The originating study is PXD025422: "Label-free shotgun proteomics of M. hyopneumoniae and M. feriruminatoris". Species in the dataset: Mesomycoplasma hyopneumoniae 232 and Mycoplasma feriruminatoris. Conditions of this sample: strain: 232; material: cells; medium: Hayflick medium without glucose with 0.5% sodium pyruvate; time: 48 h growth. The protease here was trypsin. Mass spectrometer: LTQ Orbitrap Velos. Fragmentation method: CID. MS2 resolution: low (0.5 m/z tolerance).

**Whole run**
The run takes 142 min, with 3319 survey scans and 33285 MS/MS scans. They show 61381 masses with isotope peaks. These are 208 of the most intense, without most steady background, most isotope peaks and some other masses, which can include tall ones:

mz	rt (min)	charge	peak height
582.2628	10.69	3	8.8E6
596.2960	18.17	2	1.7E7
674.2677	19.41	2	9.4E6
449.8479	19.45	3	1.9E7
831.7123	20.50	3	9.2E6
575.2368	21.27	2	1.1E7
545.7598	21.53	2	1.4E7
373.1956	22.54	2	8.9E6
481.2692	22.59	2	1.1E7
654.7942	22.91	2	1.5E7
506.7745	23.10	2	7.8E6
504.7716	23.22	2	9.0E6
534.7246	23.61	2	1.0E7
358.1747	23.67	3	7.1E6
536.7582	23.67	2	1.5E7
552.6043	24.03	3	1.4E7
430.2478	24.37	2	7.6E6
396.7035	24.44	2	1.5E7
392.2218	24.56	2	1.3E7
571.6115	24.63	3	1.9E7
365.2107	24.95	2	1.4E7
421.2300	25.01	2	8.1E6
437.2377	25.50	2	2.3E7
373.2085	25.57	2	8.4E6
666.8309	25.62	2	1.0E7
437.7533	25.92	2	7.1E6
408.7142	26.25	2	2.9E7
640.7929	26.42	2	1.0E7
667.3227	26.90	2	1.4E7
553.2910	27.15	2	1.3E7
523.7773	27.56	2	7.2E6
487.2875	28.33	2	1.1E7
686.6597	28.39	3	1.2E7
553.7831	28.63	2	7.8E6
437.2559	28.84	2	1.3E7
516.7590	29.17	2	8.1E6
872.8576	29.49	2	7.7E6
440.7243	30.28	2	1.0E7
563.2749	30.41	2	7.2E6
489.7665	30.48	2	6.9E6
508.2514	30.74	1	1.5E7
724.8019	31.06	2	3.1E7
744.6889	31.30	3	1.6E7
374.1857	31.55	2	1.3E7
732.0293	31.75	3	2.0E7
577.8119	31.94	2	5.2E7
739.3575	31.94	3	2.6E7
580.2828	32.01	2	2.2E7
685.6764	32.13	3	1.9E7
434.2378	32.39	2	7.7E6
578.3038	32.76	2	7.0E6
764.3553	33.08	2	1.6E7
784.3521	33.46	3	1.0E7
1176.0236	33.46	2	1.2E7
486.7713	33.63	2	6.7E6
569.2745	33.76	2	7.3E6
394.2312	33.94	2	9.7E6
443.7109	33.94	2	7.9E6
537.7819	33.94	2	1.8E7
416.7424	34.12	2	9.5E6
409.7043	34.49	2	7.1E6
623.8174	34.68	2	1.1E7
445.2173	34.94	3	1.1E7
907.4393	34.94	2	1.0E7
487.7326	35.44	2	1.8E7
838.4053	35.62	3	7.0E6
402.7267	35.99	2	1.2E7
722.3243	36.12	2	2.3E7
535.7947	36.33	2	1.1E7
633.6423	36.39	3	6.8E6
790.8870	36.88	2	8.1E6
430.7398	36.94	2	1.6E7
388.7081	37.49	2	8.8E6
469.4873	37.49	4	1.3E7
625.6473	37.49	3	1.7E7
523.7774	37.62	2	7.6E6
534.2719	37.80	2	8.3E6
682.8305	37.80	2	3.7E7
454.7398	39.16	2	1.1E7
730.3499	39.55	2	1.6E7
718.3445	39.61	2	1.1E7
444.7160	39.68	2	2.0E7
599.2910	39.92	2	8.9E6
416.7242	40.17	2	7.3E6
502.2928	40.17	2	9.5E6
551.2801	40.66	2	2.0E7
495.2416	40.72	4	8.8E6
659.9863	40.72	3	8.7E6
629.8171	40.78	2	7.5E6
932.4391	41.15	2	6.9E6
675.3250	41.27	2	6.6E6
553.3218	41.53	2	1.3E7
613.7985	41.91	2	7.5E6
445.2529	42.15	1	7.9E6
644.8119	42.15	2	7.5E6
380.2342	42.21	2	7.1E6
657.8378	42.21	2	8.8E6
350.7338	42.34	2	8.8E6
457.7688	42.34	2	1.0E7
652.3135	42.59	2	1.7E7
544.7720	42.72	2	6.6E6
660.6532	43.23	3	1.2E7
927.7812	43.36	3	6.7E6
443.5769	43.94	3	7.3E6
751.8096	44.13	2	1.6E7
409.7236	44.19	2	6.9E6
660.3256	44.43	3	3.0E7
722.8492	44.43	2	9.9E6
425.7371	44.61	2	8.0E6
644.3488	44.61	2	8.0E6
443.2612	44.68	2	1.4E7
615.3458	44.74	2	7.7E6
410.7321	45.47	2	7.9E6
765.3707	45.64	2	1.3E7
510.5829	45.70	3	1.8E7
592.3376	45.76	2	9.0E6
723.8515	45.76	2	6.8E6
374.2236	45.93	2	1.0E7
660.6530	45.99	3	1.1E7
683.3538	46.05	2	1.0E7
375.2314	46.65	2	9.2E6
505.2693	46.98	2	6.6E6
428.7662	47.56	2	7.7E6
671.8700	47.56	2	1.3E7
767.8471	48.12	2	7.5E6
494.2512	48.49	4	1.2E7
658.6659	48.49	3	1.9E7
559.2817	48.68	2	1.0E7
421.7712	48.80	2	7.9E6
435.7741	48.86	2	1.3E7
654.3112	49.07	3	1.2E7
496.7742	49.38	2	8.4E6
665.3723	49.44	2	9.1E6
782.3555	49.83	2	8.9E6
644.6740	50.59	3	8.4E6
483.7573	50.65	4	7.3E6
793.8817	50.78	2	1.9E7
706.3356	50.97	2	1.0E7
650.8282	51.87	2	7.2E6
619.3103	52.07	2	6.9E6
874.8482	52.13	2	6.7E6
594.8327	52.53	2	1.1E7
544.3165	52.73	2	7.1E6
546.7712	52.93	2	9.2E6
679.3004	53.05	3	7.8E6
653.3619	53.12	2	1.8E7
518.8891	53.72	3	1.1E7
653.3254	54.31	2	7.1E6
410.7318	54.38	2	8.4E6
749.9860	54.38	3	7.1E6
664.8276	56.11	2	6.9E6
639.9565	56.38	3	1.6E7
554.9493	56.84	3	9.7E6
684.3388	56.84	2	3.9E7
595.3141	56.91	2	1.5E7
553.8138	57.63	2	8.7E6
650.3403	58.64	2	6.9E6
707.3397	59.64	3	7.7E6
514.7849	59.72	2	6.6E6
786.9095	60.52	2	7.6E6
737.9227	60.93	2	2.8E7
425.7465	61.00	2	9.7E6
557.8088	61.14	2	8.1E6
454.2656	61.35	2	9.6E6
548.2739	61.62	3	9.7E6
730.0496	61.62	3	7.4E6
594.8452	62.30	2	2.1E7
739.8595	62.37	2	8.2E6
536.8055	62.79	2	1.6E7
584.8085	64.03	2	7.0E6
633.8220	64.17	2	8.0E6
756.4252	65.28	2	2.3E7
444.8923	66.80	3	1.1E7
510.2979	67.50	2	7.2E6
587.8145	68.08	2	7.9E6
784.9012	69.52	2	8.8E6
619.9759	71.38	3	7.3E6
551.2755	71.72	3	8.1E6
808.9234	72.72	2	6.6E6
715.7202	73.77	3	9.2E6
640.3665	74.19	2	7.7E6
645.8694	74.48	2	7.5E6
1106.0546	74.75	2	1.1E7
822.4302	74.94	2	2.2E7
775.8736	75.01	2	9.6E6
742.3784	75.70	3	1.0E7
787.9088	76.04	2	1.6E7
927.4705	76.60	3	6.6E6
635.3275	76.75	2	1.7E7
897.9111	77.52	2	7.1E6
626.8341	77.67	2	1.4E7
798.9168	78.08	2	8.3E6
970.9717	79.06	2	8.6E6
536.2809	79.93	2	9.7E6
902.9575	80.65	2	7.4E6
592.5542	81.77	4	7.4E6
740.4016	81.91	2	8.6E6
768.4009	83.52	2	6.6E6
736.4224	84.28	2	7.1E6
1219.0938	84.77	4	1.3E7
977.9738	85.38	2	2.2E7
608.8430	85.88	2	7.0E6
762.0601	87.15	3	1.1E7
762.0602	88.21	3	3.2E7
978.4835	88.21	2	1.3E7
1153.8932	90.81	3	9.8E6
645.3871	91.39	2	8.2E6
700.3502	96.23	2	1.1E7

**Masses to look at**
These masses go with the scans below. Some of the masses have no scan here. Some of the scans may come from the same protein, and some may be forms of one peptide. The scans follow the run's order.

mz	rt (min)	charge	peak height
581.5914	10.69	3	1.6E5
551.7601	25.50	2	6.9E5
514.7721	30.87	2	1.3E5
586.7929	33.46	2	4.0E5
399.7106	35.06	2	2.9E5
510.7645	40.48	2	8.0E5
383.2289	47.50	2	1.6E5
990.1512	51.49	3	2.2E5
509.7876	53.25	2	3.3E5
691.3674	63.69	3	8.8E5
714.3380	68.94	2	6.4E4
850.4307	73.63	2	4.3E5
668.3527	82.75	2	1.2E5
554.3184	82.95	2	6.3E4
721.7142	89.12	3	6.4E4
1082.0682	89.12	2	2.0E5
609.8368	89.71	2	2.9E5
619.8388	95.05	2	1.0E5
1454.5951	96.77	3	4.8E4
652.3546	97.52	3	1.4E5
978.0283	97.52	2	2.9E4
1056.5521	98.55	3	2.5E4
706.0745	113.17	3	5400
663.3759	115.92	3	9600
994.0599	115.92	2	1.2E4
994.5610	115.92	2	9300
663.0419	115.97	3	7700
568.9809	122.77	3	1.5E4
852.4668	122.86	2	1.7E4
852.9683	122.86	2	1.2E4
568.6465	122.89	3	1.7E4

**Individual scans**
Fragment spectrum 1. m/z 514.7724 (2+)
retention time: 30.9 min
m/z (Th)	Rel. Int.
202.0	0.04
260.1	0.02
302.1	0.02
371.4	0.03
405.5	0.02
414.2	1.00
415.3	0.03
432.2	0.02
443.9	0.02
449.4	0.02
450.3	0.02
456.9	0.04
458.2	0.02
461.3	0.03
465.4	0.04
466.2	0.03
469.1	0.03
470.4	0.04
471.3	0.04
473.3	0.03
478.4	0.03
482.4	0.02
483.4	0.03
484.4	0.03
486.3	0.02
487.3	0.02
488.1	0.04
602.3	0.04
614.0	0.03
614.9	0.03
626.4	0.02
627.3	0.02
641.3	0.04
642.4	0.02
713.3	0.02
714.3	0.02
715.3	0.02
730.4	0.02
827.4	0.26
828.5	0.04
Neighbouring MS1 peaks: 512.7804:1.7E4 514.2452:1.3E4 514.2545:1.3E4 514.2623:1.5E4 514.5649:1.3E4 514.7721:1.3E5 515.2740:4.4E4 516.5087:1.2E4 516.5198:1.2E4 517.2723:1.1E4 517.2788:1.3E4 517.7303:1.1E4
Best candidate: SNPQENVLK
Confidence: 0.95
Explained peaks: {"260.1": "y2", "473.3": "y4", "602.3": "y5", "730.4": "y6", "827.4": "y7", "414.2": "y7(2+)", "202.0": "b2", "828.5": "y7 M+1"}

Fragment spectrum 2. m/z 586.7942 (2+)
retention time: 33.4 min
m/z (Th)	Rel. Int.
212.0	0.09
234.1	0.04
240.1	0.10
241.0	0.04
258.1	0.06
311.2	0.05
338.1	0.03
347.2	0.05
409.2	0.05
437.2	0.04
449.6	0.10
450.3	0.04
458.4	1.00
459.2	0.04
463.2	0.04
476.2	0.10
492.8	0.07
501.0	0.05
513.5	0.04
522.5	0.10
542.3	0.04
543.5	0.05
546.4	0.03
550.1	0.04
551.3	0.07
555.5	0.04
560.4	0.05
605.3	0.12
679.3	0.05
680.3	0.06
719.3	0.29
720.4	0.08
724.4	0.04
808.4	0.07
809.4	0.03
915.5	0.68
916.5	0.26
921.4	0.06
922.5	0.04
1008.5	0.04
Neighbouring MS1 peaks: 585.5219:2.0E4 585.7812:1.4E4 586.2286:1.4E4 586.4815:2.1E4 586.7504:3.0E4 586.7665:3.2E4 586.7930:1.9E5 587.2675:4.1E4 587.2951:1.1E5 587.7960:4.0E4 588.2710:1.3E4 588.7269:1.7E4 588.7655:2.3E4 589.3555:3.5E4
Best candidate: no confident match

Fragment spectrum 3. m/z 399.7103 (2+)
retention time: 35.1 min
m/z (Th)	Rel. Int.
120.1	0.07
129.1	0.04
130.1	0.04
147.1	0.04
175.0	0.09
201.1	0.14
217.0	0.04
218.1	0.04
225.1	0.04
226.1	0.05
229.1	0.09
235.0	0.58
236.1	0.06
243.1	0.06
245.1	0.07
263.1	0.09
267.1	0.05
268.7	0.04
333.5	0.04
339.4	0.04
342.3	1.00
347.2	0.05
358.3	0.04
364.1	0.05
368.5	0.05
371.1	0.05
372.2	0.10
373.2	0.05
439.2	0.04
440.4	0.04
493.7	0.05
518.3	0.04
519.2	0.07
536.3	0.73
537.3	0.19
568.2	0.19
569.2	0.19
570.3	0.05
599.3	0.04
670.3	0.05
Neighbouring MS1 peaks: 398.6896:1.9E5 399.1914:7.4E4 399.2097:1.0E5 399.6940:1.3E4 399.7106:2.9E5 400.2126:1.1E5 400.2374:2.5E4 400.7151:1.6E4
Best candidate: no peptide assigned

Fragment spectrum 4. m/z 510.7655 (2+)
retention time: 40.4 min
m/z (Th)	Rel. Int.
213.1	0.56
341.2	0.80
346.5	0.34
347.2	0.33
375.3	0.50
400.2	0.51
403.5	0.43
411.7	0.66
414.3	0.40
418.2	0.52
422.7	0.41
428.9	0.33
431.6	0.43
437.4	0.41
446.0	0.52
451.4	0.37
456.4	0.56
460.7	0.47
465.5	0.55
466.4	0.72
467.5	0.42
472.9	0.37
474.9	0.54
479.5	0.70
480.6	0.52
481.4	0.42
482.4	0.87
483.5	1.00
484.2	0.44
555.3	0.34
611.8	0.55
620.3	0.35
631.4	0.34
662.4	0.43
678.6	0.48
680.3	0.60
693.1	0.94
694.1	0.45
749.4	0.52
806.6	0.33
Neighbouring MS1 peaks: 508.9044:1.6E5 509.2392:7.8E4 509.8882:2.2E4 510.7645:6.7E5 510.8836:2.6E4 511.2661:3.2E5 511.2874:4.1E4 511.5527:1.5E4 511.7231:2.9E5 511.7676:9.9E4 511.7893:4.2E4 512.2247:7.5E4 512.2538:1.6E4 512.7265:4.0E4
Best candidate: not identified

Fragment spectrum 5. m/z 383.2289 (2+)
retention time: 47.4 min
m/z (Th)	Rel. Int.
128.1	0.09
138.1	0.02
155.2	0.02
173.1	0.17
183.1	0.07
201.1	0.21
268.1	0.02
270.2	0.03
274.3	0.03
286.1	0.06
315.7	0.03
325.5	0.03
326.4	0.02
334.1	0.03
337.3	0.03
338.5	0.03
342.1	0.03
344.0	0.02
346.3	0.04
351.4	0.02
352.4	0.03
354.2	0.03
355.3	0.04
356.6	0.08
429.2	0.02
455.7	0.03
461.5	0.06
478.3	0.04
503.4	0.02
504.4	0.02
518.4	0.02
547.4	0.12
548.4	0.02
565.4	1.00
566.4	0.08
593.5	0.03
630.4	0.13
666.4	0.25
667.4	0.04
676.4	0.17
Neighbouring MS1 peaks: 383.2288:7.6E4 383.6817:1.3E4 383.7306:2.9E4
Best candidate: VTIAYAK
Confidence: 0.45
Explained peaks: {"565.4": "y5", "666.4": "y6", "201.1": "b2", "547.4": "y5-H2O", "183.1": "b2-H2O", "173.1": "a2", "286.1": "a3", "566.4": "y5 M+1", "667.4": "y6 M+1"}

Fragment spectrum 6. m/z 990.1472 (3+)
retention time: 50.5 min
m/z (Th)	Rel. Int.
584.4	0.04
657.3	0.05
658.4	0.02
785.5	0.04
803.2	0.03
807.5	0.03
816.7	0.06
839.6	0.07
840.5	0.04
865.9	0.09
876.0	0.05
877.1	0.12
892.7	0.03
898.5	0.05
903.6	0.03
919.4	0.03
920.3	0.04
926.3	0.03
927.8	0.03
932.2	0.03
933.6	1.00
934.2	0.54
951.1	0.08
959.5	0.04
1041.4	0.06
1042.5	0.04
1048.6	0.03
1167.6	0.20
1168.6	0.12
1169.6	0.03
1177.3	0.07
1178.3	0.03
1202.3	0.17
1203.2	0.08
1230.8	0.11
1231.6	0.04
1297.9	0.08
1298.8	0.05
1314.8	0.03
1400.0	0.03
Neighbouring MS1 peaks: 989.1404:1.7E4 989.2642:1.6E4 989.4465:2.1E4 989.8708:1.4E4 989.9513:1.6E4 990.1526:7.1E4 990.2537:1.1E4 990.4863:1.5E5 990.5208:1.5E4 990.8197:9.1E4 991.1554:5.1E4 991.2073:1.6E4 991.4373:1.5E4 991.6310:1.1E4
Best candidate: none found

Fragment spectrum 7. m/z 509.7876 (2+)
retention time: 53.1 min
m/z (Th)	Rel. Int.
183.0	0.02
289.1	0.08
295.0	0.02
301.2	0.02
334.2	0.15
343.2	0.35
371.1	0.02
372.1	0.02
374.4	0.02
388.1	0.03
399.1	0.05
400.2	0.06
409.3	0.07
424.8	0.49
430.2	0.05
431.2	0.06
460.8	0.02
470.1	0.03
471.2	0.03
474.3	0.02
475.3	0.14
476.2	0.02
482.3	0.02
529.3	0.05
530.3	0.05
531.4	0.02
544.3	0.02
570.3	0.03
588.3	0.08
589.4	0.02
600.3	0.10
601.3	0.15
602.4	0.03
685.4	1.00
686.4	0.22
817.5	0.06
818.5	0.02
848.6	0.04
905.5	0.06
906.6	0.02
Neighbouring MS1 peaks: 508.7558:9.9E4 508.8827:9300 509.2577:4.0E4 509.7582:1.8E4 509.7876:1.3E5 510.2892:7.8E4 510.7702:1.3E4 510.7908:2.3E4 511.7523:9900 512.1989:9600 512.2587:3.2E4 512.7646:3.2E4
Best candidate: IGYPISNVR
Confidence: 0.99
Explained peaks: {"388.1": "y3", "475.3": "y4", "588.3": "y5", "685.4": "y6", "343.2": "y6(2+)", "848.6": "y7", "424.8": "y7(2+)", "905.5": "y8", "334.2": "b3", "431.2": "b4", "544.3": "b5", "570.3": "y5-H2O", "476.2": "y4 M+1", "589.4": "y5 M+1", "686.4": "y6 M+1", "906.6": "y8 M+1"}

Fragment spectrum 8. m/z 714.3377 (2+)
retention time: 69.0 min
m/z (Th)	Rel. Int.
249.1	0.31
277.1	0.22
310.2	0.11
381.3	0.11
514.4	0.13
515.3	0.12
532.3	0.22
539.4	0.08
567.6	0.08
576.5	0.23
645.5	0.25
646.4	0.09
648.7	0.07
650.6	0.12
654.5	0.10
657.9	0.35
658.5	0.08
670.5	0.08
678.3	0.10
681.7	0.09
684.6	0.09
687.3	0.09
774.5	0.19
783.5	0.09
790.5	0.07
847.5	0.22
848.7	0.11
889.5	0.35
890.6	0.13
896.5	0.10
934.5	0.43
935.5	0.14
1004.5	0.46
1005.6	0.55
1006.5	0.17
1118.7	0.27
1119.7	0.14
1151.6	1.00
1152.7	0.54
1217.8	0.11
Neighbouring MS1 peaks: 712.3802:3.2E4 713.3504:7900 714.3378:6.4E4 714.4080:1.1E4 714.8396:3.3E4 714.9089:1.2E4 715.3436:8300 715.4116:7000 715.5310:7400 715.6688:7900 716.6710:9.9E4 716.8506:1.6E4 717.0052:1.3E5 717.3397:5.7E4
Best candidate: YLFDDEIQQEK
Confidence: 0.99
Explained peaks: {"532.3": "y4", "645.5": "y5", "774.5": "y6", "889.5": "y7", "1004.5": "y8", "1151.6": "y9", "576.5": "y9(2+)", "277.1": "b2", "539.4": "b4", "654.5": "b5", "783.5": "b6", "896.5": "b7", "514.4": "y4-H2O", "567.6": "y9-H2O(2+)", "249.1": "a2", "646.4": "y5 M+1", "890.6": "y7 M+1"}

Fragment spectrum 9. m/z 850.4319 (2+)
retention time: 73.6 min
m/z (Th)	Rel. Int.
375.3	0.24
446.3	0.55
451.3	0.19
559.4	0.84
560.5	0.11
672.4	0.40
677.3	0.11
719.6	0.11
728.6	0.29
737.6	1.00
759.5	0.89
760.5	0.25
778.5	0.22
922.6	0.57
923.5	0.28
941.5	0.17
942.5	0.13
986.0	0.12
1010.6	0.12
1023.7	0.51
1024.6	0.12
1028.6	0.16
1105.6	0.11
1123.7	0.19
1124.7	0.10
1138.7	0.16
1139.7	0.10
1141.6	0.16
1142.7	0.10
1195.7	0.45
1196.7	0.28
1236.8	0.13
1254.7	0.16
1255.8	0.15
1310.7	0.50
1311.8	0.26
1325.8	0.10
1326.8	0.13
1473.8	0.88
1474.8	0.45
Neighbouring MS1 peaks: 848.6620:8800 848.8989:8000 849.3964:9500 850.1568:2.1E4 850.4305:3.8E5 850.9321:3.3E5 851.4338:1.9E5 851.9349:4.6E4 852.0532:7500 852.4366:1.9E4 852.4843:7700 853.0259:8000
Best candidate: IIYDGDTYSILANNK
Confidence: 0.99
Explained peaks: {"375.3": "y3", "446.3": "y4", "559.4": "y5", "672.4": "y6", "759.5": "y7", "922.6": "y8", "1023.7": "y9", "1138.7": "y10", "1195.7": "y11", "1310.7": "y12", "1473.8": "y13", "737.6": "y13(2+)", "677.3": "b6", "778.5": "b7", "941.5": "b8", "1028.6": "b9", "1141.6": "b10", "1254.7": "b11", "1325.8": "b12", "728.6": "y13-H2O(2+)", "1010.6": "b9-H2O", "1123.7": "b10-H2O", "1236.8": "b11-H2O", "560.5": "y5 M+1", "760.5": "y7 M+1", "1024.6": "y9 M+1", "1124.7": "b10-H2O M+1", "1139.7": "y10 M+1", "1142.7": "b10 M+1", "1196.7": "y11 M+1", "1255.8": "b11 M+1", "1311.8": "y12 M+1", "1474.8": "y13 M+1"}

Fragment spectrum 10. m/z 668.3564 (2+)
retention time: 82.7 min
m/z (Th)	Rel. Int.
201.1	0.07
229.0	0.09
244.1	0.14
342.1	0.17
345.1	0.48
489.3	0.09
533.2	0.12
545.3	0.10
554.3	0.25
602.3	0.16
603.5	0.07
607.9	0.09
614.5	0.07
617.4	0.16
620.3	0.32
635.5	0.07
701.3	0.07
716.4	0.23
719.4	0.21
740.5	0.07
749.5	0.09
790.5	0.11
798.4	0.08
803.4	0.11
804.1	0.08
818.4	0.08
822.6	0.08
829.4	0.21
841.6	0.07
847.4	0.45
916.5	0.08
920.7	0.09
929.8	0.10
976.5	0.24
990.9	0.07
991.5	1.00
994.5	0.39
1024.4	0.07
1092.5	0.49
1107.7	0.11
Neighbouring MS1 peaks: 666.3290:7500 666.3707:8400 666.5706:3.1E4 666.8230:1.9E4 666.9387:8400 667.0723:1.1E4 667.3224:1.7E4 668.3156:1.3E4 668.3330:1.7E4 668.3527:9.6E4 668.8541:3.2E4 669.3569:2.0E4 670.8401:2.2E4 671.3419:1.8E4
Best candidate: DIIFGAVSMGTPK
Confidence: 0.90
Explained peaks: {"244.1": "y2", "345.1": "y3", "533.2": "y5", "620.3": "y6", "719.4": "y7", "790.5": "y8", "847.4": "y9", "994.5": "y10", "1107.7": "y11", "554.3": "y11(2+)", "229.0": "b2", "342.1": "b3", "489.3": "b4", "617.4": "b6", "716.4": "b7", "803.4": "b8", "991.5": "b10", "1092.5": "b11", "602.3": "y6-H2O", "701.3": "y7-H2O", "829.4": "y9-H2O", "976.5": "y10-H2O", "545.3": "y11-H2O(2+)", "916.5": "b9-H2O", "201.1": "a2", "603.5": "y6-H2O M+1"}

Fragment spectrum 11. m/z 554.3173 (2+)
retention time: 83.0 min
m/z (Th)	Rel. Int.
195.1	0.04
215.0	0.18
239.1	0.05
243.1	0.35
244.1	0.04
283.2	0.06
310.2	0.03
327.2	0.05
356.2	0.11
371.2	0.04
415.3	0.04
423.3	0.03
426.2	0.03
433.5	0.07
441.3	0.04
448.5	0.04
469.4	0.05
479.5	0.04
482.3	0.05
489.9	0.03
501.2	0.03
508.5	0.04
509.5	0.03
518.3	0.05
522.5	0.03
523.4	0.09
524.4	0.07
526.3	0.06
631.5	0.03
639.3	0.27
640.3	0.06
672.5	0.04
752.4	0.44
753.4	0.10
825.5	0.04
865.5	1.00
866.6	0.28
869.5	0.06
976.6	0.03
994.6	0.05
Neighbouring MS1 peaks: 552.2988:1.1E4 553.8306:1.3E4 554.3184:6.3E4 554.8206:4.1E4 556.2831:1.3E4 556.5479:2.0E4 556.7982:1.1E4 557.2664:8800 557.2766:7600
Best candidate: LEILDTLYK
Confidence: 0.99
Explained peaks: {"310.2": "y2", "423.3": "y3", "639.3": "y5", "752.4": "y6", "865.5": "y7", "994.6": "y8", "243.1": "b2", "356.2": "b3", "469.4": "b4", "976.6": "y8-H2O", "215.0": "a2", "640.3": "y5 M+1", "753.4": "y6 M+1", "866.6": "y7 M+1"}

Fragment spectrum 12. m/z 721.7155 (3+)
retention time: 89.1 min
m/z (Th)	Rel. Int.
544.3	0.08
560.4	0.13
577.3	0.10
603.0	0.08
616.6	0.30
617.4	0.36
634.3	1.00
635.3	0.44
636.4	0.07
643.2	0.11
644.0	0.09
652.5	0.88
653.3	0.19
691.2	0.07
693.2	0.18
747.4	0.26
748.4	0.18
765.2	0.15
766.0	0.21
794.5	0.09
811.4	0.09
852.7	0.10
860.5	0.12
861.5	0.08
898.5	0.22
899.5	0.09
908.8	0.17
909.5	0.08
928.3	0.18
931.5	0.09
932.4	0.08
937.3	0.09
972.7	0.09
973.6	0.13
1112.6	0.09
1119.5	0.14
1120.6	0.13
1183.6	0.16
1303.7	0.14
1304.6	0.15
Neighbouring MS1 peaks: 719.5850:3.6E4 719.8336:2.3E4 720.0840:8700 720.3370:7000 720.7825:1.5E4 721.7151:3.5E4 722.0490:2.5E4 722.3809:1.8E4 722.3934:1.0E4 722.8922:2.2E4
Best candidate: VTTEINQGEFIAIIGQTGSGK
Confidence: 0.90
Explained peaks: {"577.3": "y6", "634.3": "y7", "747.4": "y8", "860.5": "y9", "544.3": "b5", "1119.5": "b10", "560.4": "b10(2+)", "1303.7": "b12", "652.5": "b12(2+)", "908.8": "b17(2+)", "937.3": "b18(2+)", "931.5": "y10 or y18(2+)", "635.3": "y7 M+1", "861.5": "y9 M+1"}

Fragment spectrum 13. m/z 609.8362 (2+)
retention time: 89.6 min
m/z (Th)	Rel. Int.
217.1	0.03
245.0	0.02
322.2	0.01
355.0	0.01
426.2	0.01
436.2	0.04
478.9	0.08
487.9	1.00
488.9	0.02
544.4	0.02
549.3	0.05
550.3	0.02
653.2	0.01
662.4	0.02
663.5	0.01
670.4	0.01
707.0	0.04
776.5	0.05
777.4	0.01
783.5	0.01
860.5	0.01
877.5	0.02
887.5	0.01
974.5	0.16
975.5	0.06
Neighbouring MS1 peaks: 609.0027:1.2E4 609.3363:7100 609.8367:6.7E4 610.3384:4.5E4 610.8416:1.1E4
Best candidate: MLPTNLLNFR
Confidence: 0.99
Explained peaks: {"322.2": "y2", "436.2": "y3", "549.3": "y4", "662.4": "y5", "776.5": "y6", "974.5": "y8", "487.9": "y8(2+)", "670.4": "b6", "478.9": "y8-H2O(2+)", "217.1": "a2", "550.3": "y4 M+1", "663.5": "y5 M+1", "777.4": "y6 M+1", "975.5": "y8 M+1"}

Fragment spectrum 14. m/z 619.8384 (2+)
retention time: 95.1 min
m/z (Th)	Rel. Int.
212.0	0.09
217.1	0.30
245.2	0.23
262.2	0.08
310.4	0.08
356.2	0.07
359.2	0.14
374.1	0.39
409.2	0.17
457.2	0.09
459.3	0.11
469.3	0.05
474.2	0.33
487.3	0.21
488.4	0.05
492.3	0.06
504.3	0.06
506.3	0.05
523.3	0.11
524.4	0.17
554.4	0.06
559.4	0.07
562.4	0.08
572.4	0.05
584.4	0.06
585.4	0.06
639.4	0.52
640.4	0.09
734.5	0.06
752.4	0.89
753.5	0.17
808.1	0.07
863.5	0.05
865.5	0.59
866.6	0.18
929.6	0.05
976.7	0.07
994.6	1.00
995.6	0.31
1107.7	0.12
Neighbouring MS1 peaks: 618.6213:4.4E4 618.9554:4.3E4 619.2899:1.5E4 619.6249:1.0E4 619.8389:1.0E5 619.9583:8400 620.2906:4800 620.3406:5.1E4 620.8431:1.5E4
Against scan 11, the neutral mass is about 131.04 Da heavier. Recurring here: that scan's y2, y5, y6, y7 and y8. Moved by the same mass: scan 11's b2 to 374.1 (b3 here), b3 to 487.3 (b4 here).
Best candidate: MLEILDTLYK
Confidence: 0.99
Explained peaks: {"310.4": "y2", "524.4": "y4", "639.4": "y5", "752.4": "y6", "865.5": "y7", "994.6": "y8", "1107.7": "y9", "554.4": "y9(2+)", "245.2": "b2", "374.1": "b3", "487.3": "b4", "929.6": "b8", "506.3": "y4-H2O", "734.5": "y6-H2O", "976.7": "y8-H2O", "356.2": "b3-H2O", "469.3": "b4-H2O", "217.1": "a2", "459.3": "a4", "572.4": "a5", "488.4": "b4 M+1", "640.4": "y5 M+1", "753.5": "y6 M+1", "866.6": "y7 M+1", "995.6": "y8 M+1"}

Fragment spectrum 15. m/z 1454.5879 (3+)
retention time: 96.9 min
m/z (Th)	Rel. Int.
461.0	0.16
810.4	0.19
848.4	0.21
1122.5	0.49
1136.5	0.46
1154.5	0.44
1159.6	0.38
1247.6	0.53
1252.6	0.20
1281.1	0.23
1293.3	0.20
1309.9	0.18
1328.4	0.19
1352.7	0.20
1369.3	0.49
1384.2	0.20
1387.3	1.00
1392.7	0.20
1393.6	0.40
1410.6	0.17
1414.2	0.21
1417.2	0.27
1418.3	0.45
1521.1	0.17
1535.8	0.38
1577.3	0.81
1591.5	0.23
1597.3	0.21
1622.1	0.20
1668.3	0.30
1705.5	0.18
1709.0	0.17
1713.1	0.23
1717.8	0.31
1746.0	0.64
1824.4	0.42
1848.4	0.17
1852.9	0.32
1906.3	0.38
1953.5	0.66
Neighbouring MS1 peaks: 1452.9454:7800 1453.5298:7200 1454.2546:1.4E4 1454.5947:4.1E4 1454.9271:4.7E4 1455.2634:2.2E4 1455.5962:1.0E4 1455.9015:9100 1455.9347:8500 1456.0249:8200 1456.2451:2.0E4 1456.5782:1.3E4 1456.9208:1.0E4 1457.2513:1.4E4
Best candidate: no peptide assigned

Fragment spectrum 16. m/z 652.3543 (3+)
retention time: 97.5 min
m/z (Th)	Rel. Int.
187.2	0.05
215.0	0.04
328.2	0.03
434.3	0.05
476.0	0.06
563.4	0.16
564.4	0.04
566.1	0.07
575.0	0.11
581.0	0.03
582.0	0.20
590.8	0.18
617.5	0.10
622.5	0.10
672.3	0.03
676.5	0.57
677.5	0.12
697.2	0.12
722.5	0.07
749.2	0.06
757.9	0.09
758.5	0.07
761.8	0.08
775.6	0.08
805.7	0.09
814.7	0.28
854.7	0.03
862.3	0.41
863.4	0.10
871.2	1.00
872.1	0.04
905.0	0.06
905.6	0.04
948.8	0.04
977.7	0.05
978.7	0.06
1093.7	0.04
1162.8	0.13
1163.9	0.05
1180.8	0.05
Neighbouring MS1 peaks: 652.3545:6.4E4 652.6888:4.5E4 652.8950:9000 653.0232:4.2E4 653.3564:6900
Best candidate: TIILATHDLDSVLEWTK
Confidence: 0.99
Explained peaks: {"434.3": "y3", "563.4": "y4", "676.5": "y5", "775.6": "y6", "977.7": "y8", "672.3": "y11(2+)", "757.9": "y13(2+)", "814.7": "y14(2+)", "871.2": "y15(2+)", "328.2": "b3", "978.7": "b9", "1093.7": "b10", "1180.8": "b11", "590.8": "b11(2+)", "697.2": "b13(2+)", "761.8": "b14(2+)", "854.7": "b15(2+)", "905.0": "b16(2+)", "749.2": "y13-H2O(2+)", "805.7": "y14-H2O(2+)", "1162.8": "b11-H2O", "582.0": "b11-H2O(2+)", "187.2": "a2", "862.3": "y7 or y15-H2O(2+)", "564.4": "y4 M+1", "677.5": "y5 M+1", "1163.9": "b11-H2O M+1"}

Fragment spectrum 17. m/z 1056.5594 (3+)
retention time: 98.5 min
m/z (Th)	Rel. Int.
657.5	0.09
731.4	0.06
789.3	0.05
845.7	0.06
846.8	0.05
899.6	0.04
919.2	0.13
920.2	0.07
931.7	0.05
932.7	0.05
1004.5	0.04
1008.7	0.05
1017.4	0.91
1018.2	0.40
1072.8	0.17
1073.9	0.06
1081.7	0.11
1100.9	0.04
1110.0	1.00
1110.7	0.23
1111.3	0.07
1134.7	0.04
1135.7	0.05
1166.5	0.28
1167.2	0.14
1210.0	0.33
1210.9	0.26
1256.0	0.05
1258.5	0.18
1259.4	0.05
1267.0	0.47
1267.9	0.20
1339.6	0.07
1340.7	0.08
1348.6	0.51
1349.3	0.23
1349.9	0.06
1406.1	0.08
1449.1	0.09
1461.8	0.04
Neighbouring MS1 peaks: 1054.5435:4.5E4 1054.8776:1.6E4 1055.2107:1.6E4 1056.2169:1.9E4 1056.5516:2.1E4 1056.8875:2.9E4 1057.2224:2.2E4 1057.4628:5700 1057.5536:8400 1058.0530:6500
Best candidate: ASLSLYNSLGQPVFLDEN[+0.9840]YRLEPVLNSK
Confidence: 0.40
Other possibilities: ASLSLYNSLGQ[+0.9840]PVFLDENYRLEPVLNSK (0.35); ASLSLYNSLGQPVFLDENYRLEPVLNSK picked at isotope +1 (0.05)
Deamidation and a 13C precursor both add about 1 Da.
Explained peaks, taking the likeliest candidate: {"657.5": "y6", "899.6": "y8", "919.2": "y15(2+)", "1017.4": "y17(2+)", "1081.7": "y18(2+)", "1110.0": "y19(2+)", "1166.5": "y20(2+)", "1210.0": "y21(2+)", "1267.0": "y22(2+)", "1348.6": "y23(2+)", "1449.1": "y25(2+)", "1134.7": "b11", "1008.7": "y17-H2O(2+)", "1072.8": "y18-H2O(2+)", "731.4": "b7-H2O", "1258.5": "y22-H2O(2+) or y22-NH3(2+)"}

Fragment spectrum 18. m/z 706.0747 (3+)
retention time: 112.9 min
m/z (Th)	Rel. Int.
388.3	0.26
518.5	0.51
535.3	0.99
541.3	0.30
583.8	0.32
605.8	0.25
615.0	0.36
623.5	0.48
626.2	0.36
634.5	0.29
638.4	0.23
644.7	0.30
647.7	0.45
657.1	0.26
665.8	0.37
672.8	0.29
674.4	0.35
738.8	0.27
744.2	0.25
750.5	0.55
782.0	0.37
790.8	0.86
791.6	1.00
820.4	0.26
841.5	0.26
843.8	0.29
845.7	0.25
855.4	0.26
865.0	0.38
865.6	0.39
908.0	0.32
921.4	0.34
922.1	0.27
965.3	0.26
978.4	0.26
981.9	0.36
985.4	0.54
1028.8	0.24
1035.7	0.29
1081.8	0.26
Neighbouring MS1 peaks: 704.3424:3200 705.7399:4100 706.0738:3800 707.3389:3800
Best candidate: KIAAEIIELVGLDQSFLQK picked at isotope +1
Confidence: 0.99
Explained peaks: {"388.3": "y3", "535.3": "y4", "750.5": "y6", "865.6": "y7", "978.4": "y8", "1035.7": "y9", "518.5": "y9(2+)", "541.3": "b10(2+)", "626.2": "b12(2+)", "790.8": "b15(2+)", "865.0": "b16(2+)", "921.4": "b17(2+)", "985.4": "b18(2+)"}

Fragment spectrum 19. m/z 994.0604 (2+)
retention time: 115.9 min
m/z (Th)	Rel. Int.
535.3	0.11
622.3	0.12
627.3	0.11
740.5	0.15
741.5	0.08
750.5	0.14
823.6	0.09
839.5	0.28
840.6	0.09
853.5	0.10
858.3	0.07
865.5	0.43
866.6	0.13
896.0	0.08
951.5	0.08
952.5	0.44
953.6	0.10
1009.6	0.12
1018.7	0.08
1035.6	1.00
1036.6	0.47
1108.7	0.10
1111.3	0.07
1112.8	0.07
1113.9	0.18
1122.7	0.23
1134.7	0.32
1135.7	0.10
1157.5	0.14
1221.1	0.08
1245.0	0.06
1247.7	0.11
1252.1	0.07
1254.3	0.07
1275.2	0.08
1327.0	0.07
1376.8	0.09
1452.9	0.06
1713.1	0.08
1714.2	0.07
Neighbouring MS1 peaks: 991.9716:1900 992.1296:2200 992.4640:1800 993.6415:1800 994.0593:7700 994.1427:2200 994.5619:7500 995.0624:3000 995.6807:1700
Best candidate: IAAEIIELVGLDQSFLQK
Confidence: 0.99
Explained peaks: {"535.3": "y4", "622.3": "y5", "750.5": "y6", "865.5": "y7", "1035.6": "y9", "1134.7": "y10", "1247.7": "y11", "1376.8": "y12", "740.5": "b7", "853.5": "b8", "952.5": "b9", "1009.6": "b10", "1122.7": "b11", "1452.9": "b14", "1713.1": "b16", "741.5": "b7 M+1", "953.6": "b9 M+1", "1036.6": "y9 M+1", "1135.7": "y10 M+1", "1714.2": "b16 M+1"}

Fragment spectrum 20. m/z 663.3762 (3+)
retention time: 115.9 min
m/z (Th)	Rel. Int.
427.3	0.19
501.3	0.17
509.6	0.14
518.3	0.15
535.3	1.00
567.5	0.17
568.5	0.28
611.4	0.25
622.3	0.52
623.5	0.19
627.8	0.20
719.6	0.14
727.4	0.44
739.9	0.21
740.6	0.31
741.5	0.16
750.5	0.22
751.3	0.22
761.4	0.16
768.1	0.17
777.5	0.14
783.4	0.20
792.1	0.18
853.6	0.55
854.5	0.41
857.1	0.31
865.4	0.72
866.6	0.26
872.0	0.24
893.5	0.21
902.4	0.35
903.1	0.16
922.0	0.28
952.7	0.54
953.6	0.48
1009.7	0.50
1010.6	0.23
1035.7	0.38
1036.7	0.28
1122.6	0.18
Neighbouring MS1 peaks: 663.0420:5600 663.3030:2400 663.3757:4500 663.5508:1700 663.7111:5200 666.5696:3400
Best candidate: IAAEIIELVGLDQSFLQK picked at isotope +1
Confidence: 0.99
Explained peaks: {"535.3": "y4", "622.3": "y5", "750.5": "y6", "865.4": "y7", "1035.7": "y9", "902.4": "y16(2+)", "611.4": "b6", "740.6": "b7", "853.6": "b8", "952.7": "b9", "1009.7": "b10", "1122.6": "b11", "727.4": "b14(2+)", "857.1": "b16(2+)", "518.3": "y9(2+) or y4-NH3", "623.5": "y5 M+1", "741.5": "b7 M+1", "1010.6": "b10 M+1", "1036.7": "y9 M+1"}

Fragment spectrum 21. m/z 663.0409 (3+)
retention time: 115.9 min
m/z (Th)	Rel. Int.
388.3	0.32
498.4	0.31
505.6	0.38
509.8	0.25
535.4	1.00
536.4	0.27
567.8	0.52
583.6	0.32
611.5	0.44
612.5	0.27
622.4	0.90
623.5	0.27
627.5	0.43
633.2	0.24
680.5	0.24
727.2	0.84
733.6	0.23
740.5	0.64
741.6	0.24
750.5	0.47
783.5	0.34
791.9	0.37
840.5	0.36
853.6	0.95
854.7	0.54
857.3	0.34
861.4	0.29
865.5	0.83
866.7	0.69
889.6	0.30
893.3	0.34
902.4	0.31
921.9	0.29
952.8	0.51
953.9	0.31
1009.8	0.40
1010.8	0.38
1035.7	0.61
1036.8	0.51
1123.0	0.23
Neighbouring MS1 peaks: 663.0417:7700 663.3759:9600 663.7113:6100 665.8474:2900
The same neutral mass as scan 19, in a different charge state and at about the same time. Recurring here: that scan's b7, b8, y4, y5, y6, y7 and y9.
Best candidate: IAAEIIELVGLDQSFLQK
Confidence: 0.99
Explained peaks: {"388.3": "y3", "535.4": "y4", "622.4": "y5", "750.5": "y6", "865.5": "y7", "1035.7": "y9", "567.8": "y10(2+)", "902.4": "y16(2+)", "498.4": "b5", "611.5": "b6", "740.5": "b7", "853.6": "b8", "505.6": "b10(2+)", "727.2": "b14(2+)", "857.3": "b16(2+)", "733.6": "y6-NH3", "509.8": "y9-NH3(2+) or y9-H2O(2+)", "536.4": "y4 M+1", "623.5": "y5 M+1", "741.6": "b7 M+1", "854.7": "b8 M+1", "1036.8": "y9 M+1"}

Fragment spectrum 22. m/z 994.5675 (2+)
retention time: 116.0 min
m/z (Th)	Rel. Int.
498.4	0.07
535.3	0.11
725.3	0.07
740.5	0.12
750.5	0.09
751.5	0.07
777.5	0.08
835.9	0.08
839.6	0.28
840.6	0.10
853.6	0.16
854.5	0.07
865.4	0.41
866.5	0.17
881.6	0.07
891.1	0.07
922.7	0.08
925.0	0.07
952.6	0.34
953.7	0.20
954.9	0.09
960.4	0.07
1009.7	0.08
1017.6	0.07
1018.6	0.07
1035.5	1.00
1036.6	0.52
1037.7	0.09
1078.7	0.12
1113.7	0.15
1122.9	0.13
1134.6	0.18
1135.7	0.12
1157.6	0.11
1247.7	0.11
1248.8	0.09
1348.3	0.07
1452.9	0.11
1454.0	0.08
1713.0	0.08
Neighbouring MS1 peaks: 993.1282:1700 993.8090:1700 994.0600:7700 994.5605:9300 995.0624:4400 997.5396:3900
Best candidate: IAAEIIELVGLDQSFLQK picked at isotope +1
Confidence: 0.99
Explained peaks: {"535.3": "y4", "750.5": "y6", "865.4": "y7", "1035.5": "y9", "1134.6": "y10", "1247.7": "y11", "498.4": "b5", "740.5": "b7", "853.6": "b8", "952.6": "b9", "1009.7": "b10", "1122.9": "b11", "1452.9": "b14", "1713.0": "b16", "1017.6": "y9-H2O", "1018.6": "y9-NH3", "854.5": "b8 M+1", "866.5": "y7 M+1", "953.7": "b9 M+1", "1036.6": "y9 M+1", "1135.7": "y10 M+1", "1248.8": "y11 M+1", "1454.0": "b14 M+1"}

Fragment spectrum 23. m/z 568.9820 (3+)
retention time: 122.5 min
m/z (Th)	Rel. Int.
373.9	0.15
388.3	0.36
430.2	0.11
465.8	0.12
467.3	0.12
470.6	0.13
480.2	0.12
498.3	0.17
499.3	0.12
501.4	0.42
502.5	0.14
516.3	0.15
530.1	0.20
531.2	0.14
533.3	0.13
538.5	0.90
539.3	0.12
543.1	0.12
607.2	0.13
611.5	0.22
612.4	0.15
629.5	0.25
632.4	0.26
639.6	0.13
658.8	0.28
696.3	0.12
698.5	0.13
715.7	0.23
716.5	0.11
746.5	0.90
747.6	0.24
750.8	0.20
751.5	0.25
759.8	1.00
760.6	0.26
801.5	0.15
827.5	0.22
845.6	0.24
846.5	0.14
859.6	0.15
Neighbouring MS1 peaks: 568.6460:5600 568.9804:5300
Best candidate: SVSELISEINMLIQK picked at isotope +1
Confidence: 0.99
Explained peaks: {"388.3": "y3", "501.4": "y4", "632.4": "y5", "746.5": "y6", "373.9": "y6(2+)", "859.6": "y7", "538.5": "y9(2+)", "759.8": "y13(2+)", "516.3": "b5", "629.5": "b6", "658.8": "b12(2+)", "715.7": "b13(2+)", "498.3": "b5-H2O", "698.5": "b7-H2O", "502.5": "y4 M+1", "747.6": "y6 M+1"}

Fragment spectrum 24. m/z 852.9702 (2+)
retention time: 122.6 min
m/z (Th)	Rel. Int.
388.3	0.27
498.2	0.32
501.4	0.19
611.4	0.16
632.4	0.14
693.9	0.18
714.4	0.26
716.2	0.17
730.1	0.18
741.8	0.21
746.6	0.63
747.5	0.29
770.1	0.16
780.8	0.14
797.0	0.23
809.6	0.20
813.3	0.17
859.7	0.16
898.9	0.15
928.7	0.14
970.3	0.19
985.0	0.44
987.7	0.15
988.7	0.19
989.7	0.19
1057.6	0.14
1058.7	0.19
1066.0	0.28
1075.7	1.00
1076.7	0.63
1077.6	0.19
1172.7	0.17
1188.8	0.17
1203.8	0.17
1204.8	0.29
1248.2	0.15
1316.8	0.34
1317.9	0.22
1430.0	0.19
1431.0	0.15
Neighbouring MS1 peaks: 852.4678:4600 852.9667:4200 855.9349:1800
Best candidate: SVSELISEINMLIQK picked at isotope +1
Confidence: 0.99
Explained peaks: {"388.3": "y3", "501.4": "y4", "632.4": "y5", "746.6": "y6", "859.7": "y7", "988.7": "y8", "1075.7": "y9", "1188.8": "y10", "1431.0": "y12", "716.2": "y12(2+)", "1203.8": "b11", "1316.8": "b12", "1430.0": "b13", "1058.7": "y9-NH3", "611.4": "b6-H2O", "747.5": "y6 M+1", "1076.7": "y9 M+1", "1317.9": "b12 M+1"}

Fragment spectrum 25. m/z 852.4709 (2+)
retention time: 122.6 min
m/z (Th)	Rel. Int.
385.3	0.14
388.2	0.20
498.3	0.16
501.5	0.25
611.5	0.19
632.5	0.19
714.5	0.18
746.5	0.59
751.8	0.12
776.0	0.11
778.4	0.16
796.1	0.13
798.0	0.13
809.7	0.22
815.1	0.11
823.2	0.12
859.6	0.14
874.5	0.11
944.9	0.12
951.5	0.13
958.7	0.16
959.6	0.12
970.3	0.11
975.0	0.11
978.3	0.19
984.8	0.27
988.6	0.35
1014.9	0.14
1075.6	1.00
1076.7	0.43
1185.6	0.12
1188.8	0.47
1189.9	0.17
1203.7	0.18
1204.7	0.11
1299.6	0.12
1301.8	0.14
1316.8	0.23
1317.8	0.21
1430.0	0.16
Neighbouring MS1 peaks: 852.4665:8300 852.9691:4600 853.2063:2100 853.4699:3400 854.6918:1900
Best candidate: SVSELISEINMLIQK
Confidence: 0.90
Explained peaks: {"388.2": "y3", "501.5": "y4", "632.5": "y5", "746.5": "y6", "859.6": "y7", "988.6": "y8", "1075.6": "y9", "1188.8": "y10", "1301.8": "y11", "958.7": "b9", "1203.7": "b11", "1316.8": "b12", "1430.0": "b13", "385.3": "b4-H2O", "498.3": "b5-H2O", "611.5": "b6-H2O", "1185.6": "b11-H2O", "959.6": "b9 M+1", "1076.7": "y9 M+1", "1189.9": "y10 M+1", "1204.7": "b11 M+1", "1317.8": "b12 M+1"}

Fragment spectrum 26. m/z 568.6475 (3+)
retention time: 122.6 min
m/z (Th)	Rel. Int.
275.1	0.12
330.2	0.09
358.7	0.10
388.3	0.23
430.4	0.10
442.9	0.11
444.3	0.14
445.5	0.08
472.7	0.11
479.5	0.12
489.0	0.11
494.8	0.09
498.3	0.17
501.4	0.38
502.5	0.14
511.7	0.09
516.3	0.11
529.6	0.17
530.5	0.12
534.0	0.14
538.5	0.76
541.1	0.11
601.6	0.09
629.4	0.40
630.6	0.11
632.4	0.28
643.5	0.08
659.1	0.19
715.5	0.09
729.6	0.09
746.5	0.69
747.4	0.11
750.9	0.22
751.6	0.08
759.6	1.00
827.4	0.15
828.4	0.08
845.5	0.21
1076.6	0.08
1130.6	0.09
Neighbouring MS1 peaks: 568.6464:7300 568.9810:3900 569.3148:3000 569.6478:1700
The same neutral mass as scan 25, at another charge and at about the same time. Shared peaks include that scan's y3, y4, y5 and y6.
Best candidate: SVSELISEINMLIQK
Confidence: 0.99
Explained peaks: {"275.1": "y2", "388.3": "y3", "501.4": "y4", "632.4": "y5", "746.5": "y6", "430.4": "y7(2+)", "494.8": "y8(2+)", "538.5": "y9(2+)", "759.6": "y13(2+)", "516.3": "b5", "629.4": "b6", "358.7": "b7(2+)", "845.5": "b8", "659.1": "b12(2+)", "715.5": "b13(2+)", "498.3": "b5-H2O", "827.4": "b8-H2O", "502.5": "y4 M+1", "630.6": "b6 M+1", "747.4": "y6 M+1", "828.4": "b8-H2O M+1"}

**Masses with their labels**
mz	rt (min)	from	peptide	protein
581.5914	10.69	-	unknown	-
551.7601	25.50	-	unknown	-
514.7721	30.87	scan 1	SNPQENVLK	mhp272
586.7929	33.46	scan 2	unknown	-
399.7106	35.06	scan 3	unknown	-
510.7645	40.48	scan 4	unknown	-
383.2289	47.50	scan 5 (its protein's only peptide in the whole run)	VTIAYAK (only a guess)	pgcA, if the peptide is right (rests on one peptide)
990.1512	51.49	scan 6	unknown	-
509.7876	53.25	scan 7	IGYPISNVR	ecfA2
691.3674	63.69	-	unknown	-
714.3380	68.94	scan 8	YLFDDEIQQEK	mhp272
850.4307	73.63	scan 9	IIYDGDTYSILANNK	ecfA2
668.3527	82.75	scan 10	DIIFGAVSMGTPK	ecfA2
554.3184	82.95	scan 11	LEILDTLYK	ecfA2
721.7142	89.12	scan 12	VTTEINQGEFIAIIGQTGSGK	ecfA2
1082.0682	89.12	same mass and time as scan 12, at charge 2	VTTEINQGEFIAIIGQTGSGK	ecfA2
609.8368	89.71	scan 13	MLPTNLLNFR	ecfA2
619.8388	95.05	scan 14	MLEILDTLYK	ecfA2
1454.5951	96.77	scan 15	unknown	-
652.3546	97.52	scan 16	TIILATHDLDSVLEWTK	ecfA2
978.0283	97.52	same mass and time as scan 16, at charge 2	TIILATHDLDSVLEWTK	ecfA2
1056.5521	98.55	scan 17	ASLSLYNSLGQPVFLDEN[+0.9840]YRLEPVLNSK (uncertain)	mhp272
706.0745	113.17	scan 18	KIAAEIIELVGLDQSFLQK picked at isotope +1	ecfA2
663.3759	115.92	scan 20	IAAEIIELVGLDQSFLQK picked at isotope +1	ecfA2
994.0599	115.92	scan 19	IAAEIIELVGLDQSFLQK	ecfA2
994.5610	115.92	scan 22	IAAEIIELVGLDQSFLQK picked at isotope +1	ecfA2
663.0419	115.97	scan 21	IAAEIIELVGLDQSFLQK	ecfA2
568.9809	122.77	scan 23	SVSELISEINMLIQK picked at isotope +1	ecfA2
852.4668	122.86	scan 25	SVSELISEINMLIQK	ecfA2
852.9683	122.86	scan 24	SVSELISEINMLIQK picked at isotope +1	ecfA2
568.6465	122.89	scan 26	SVSELISEINMLIQK	ecfA2

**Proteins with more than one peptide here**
- Scans 1, 8 and 17: 3 peptides of Protein P102 (mhp272, Q601D0, Mesomycoplasma hyopneumoniae). These scans cover residues 217-244, 495-505 and 724-732 of its 945 residues.
- Scans 7, 9, 10, 11, 12, 13, 14, 16, 18, 19, 20, 21, 22, 23, 24, 25 and 26: 11 peptides of Energy-coupling factor transporter ATP-binding protein EcfA2 (ecfA2, Q601T6, Mesomycoplasma hyopneumoniae). These scans cover residues 26-46, 119-131, 136-154, 197-206, 210-226, 236-250, 257-266 and 272-295 of its 300 residues.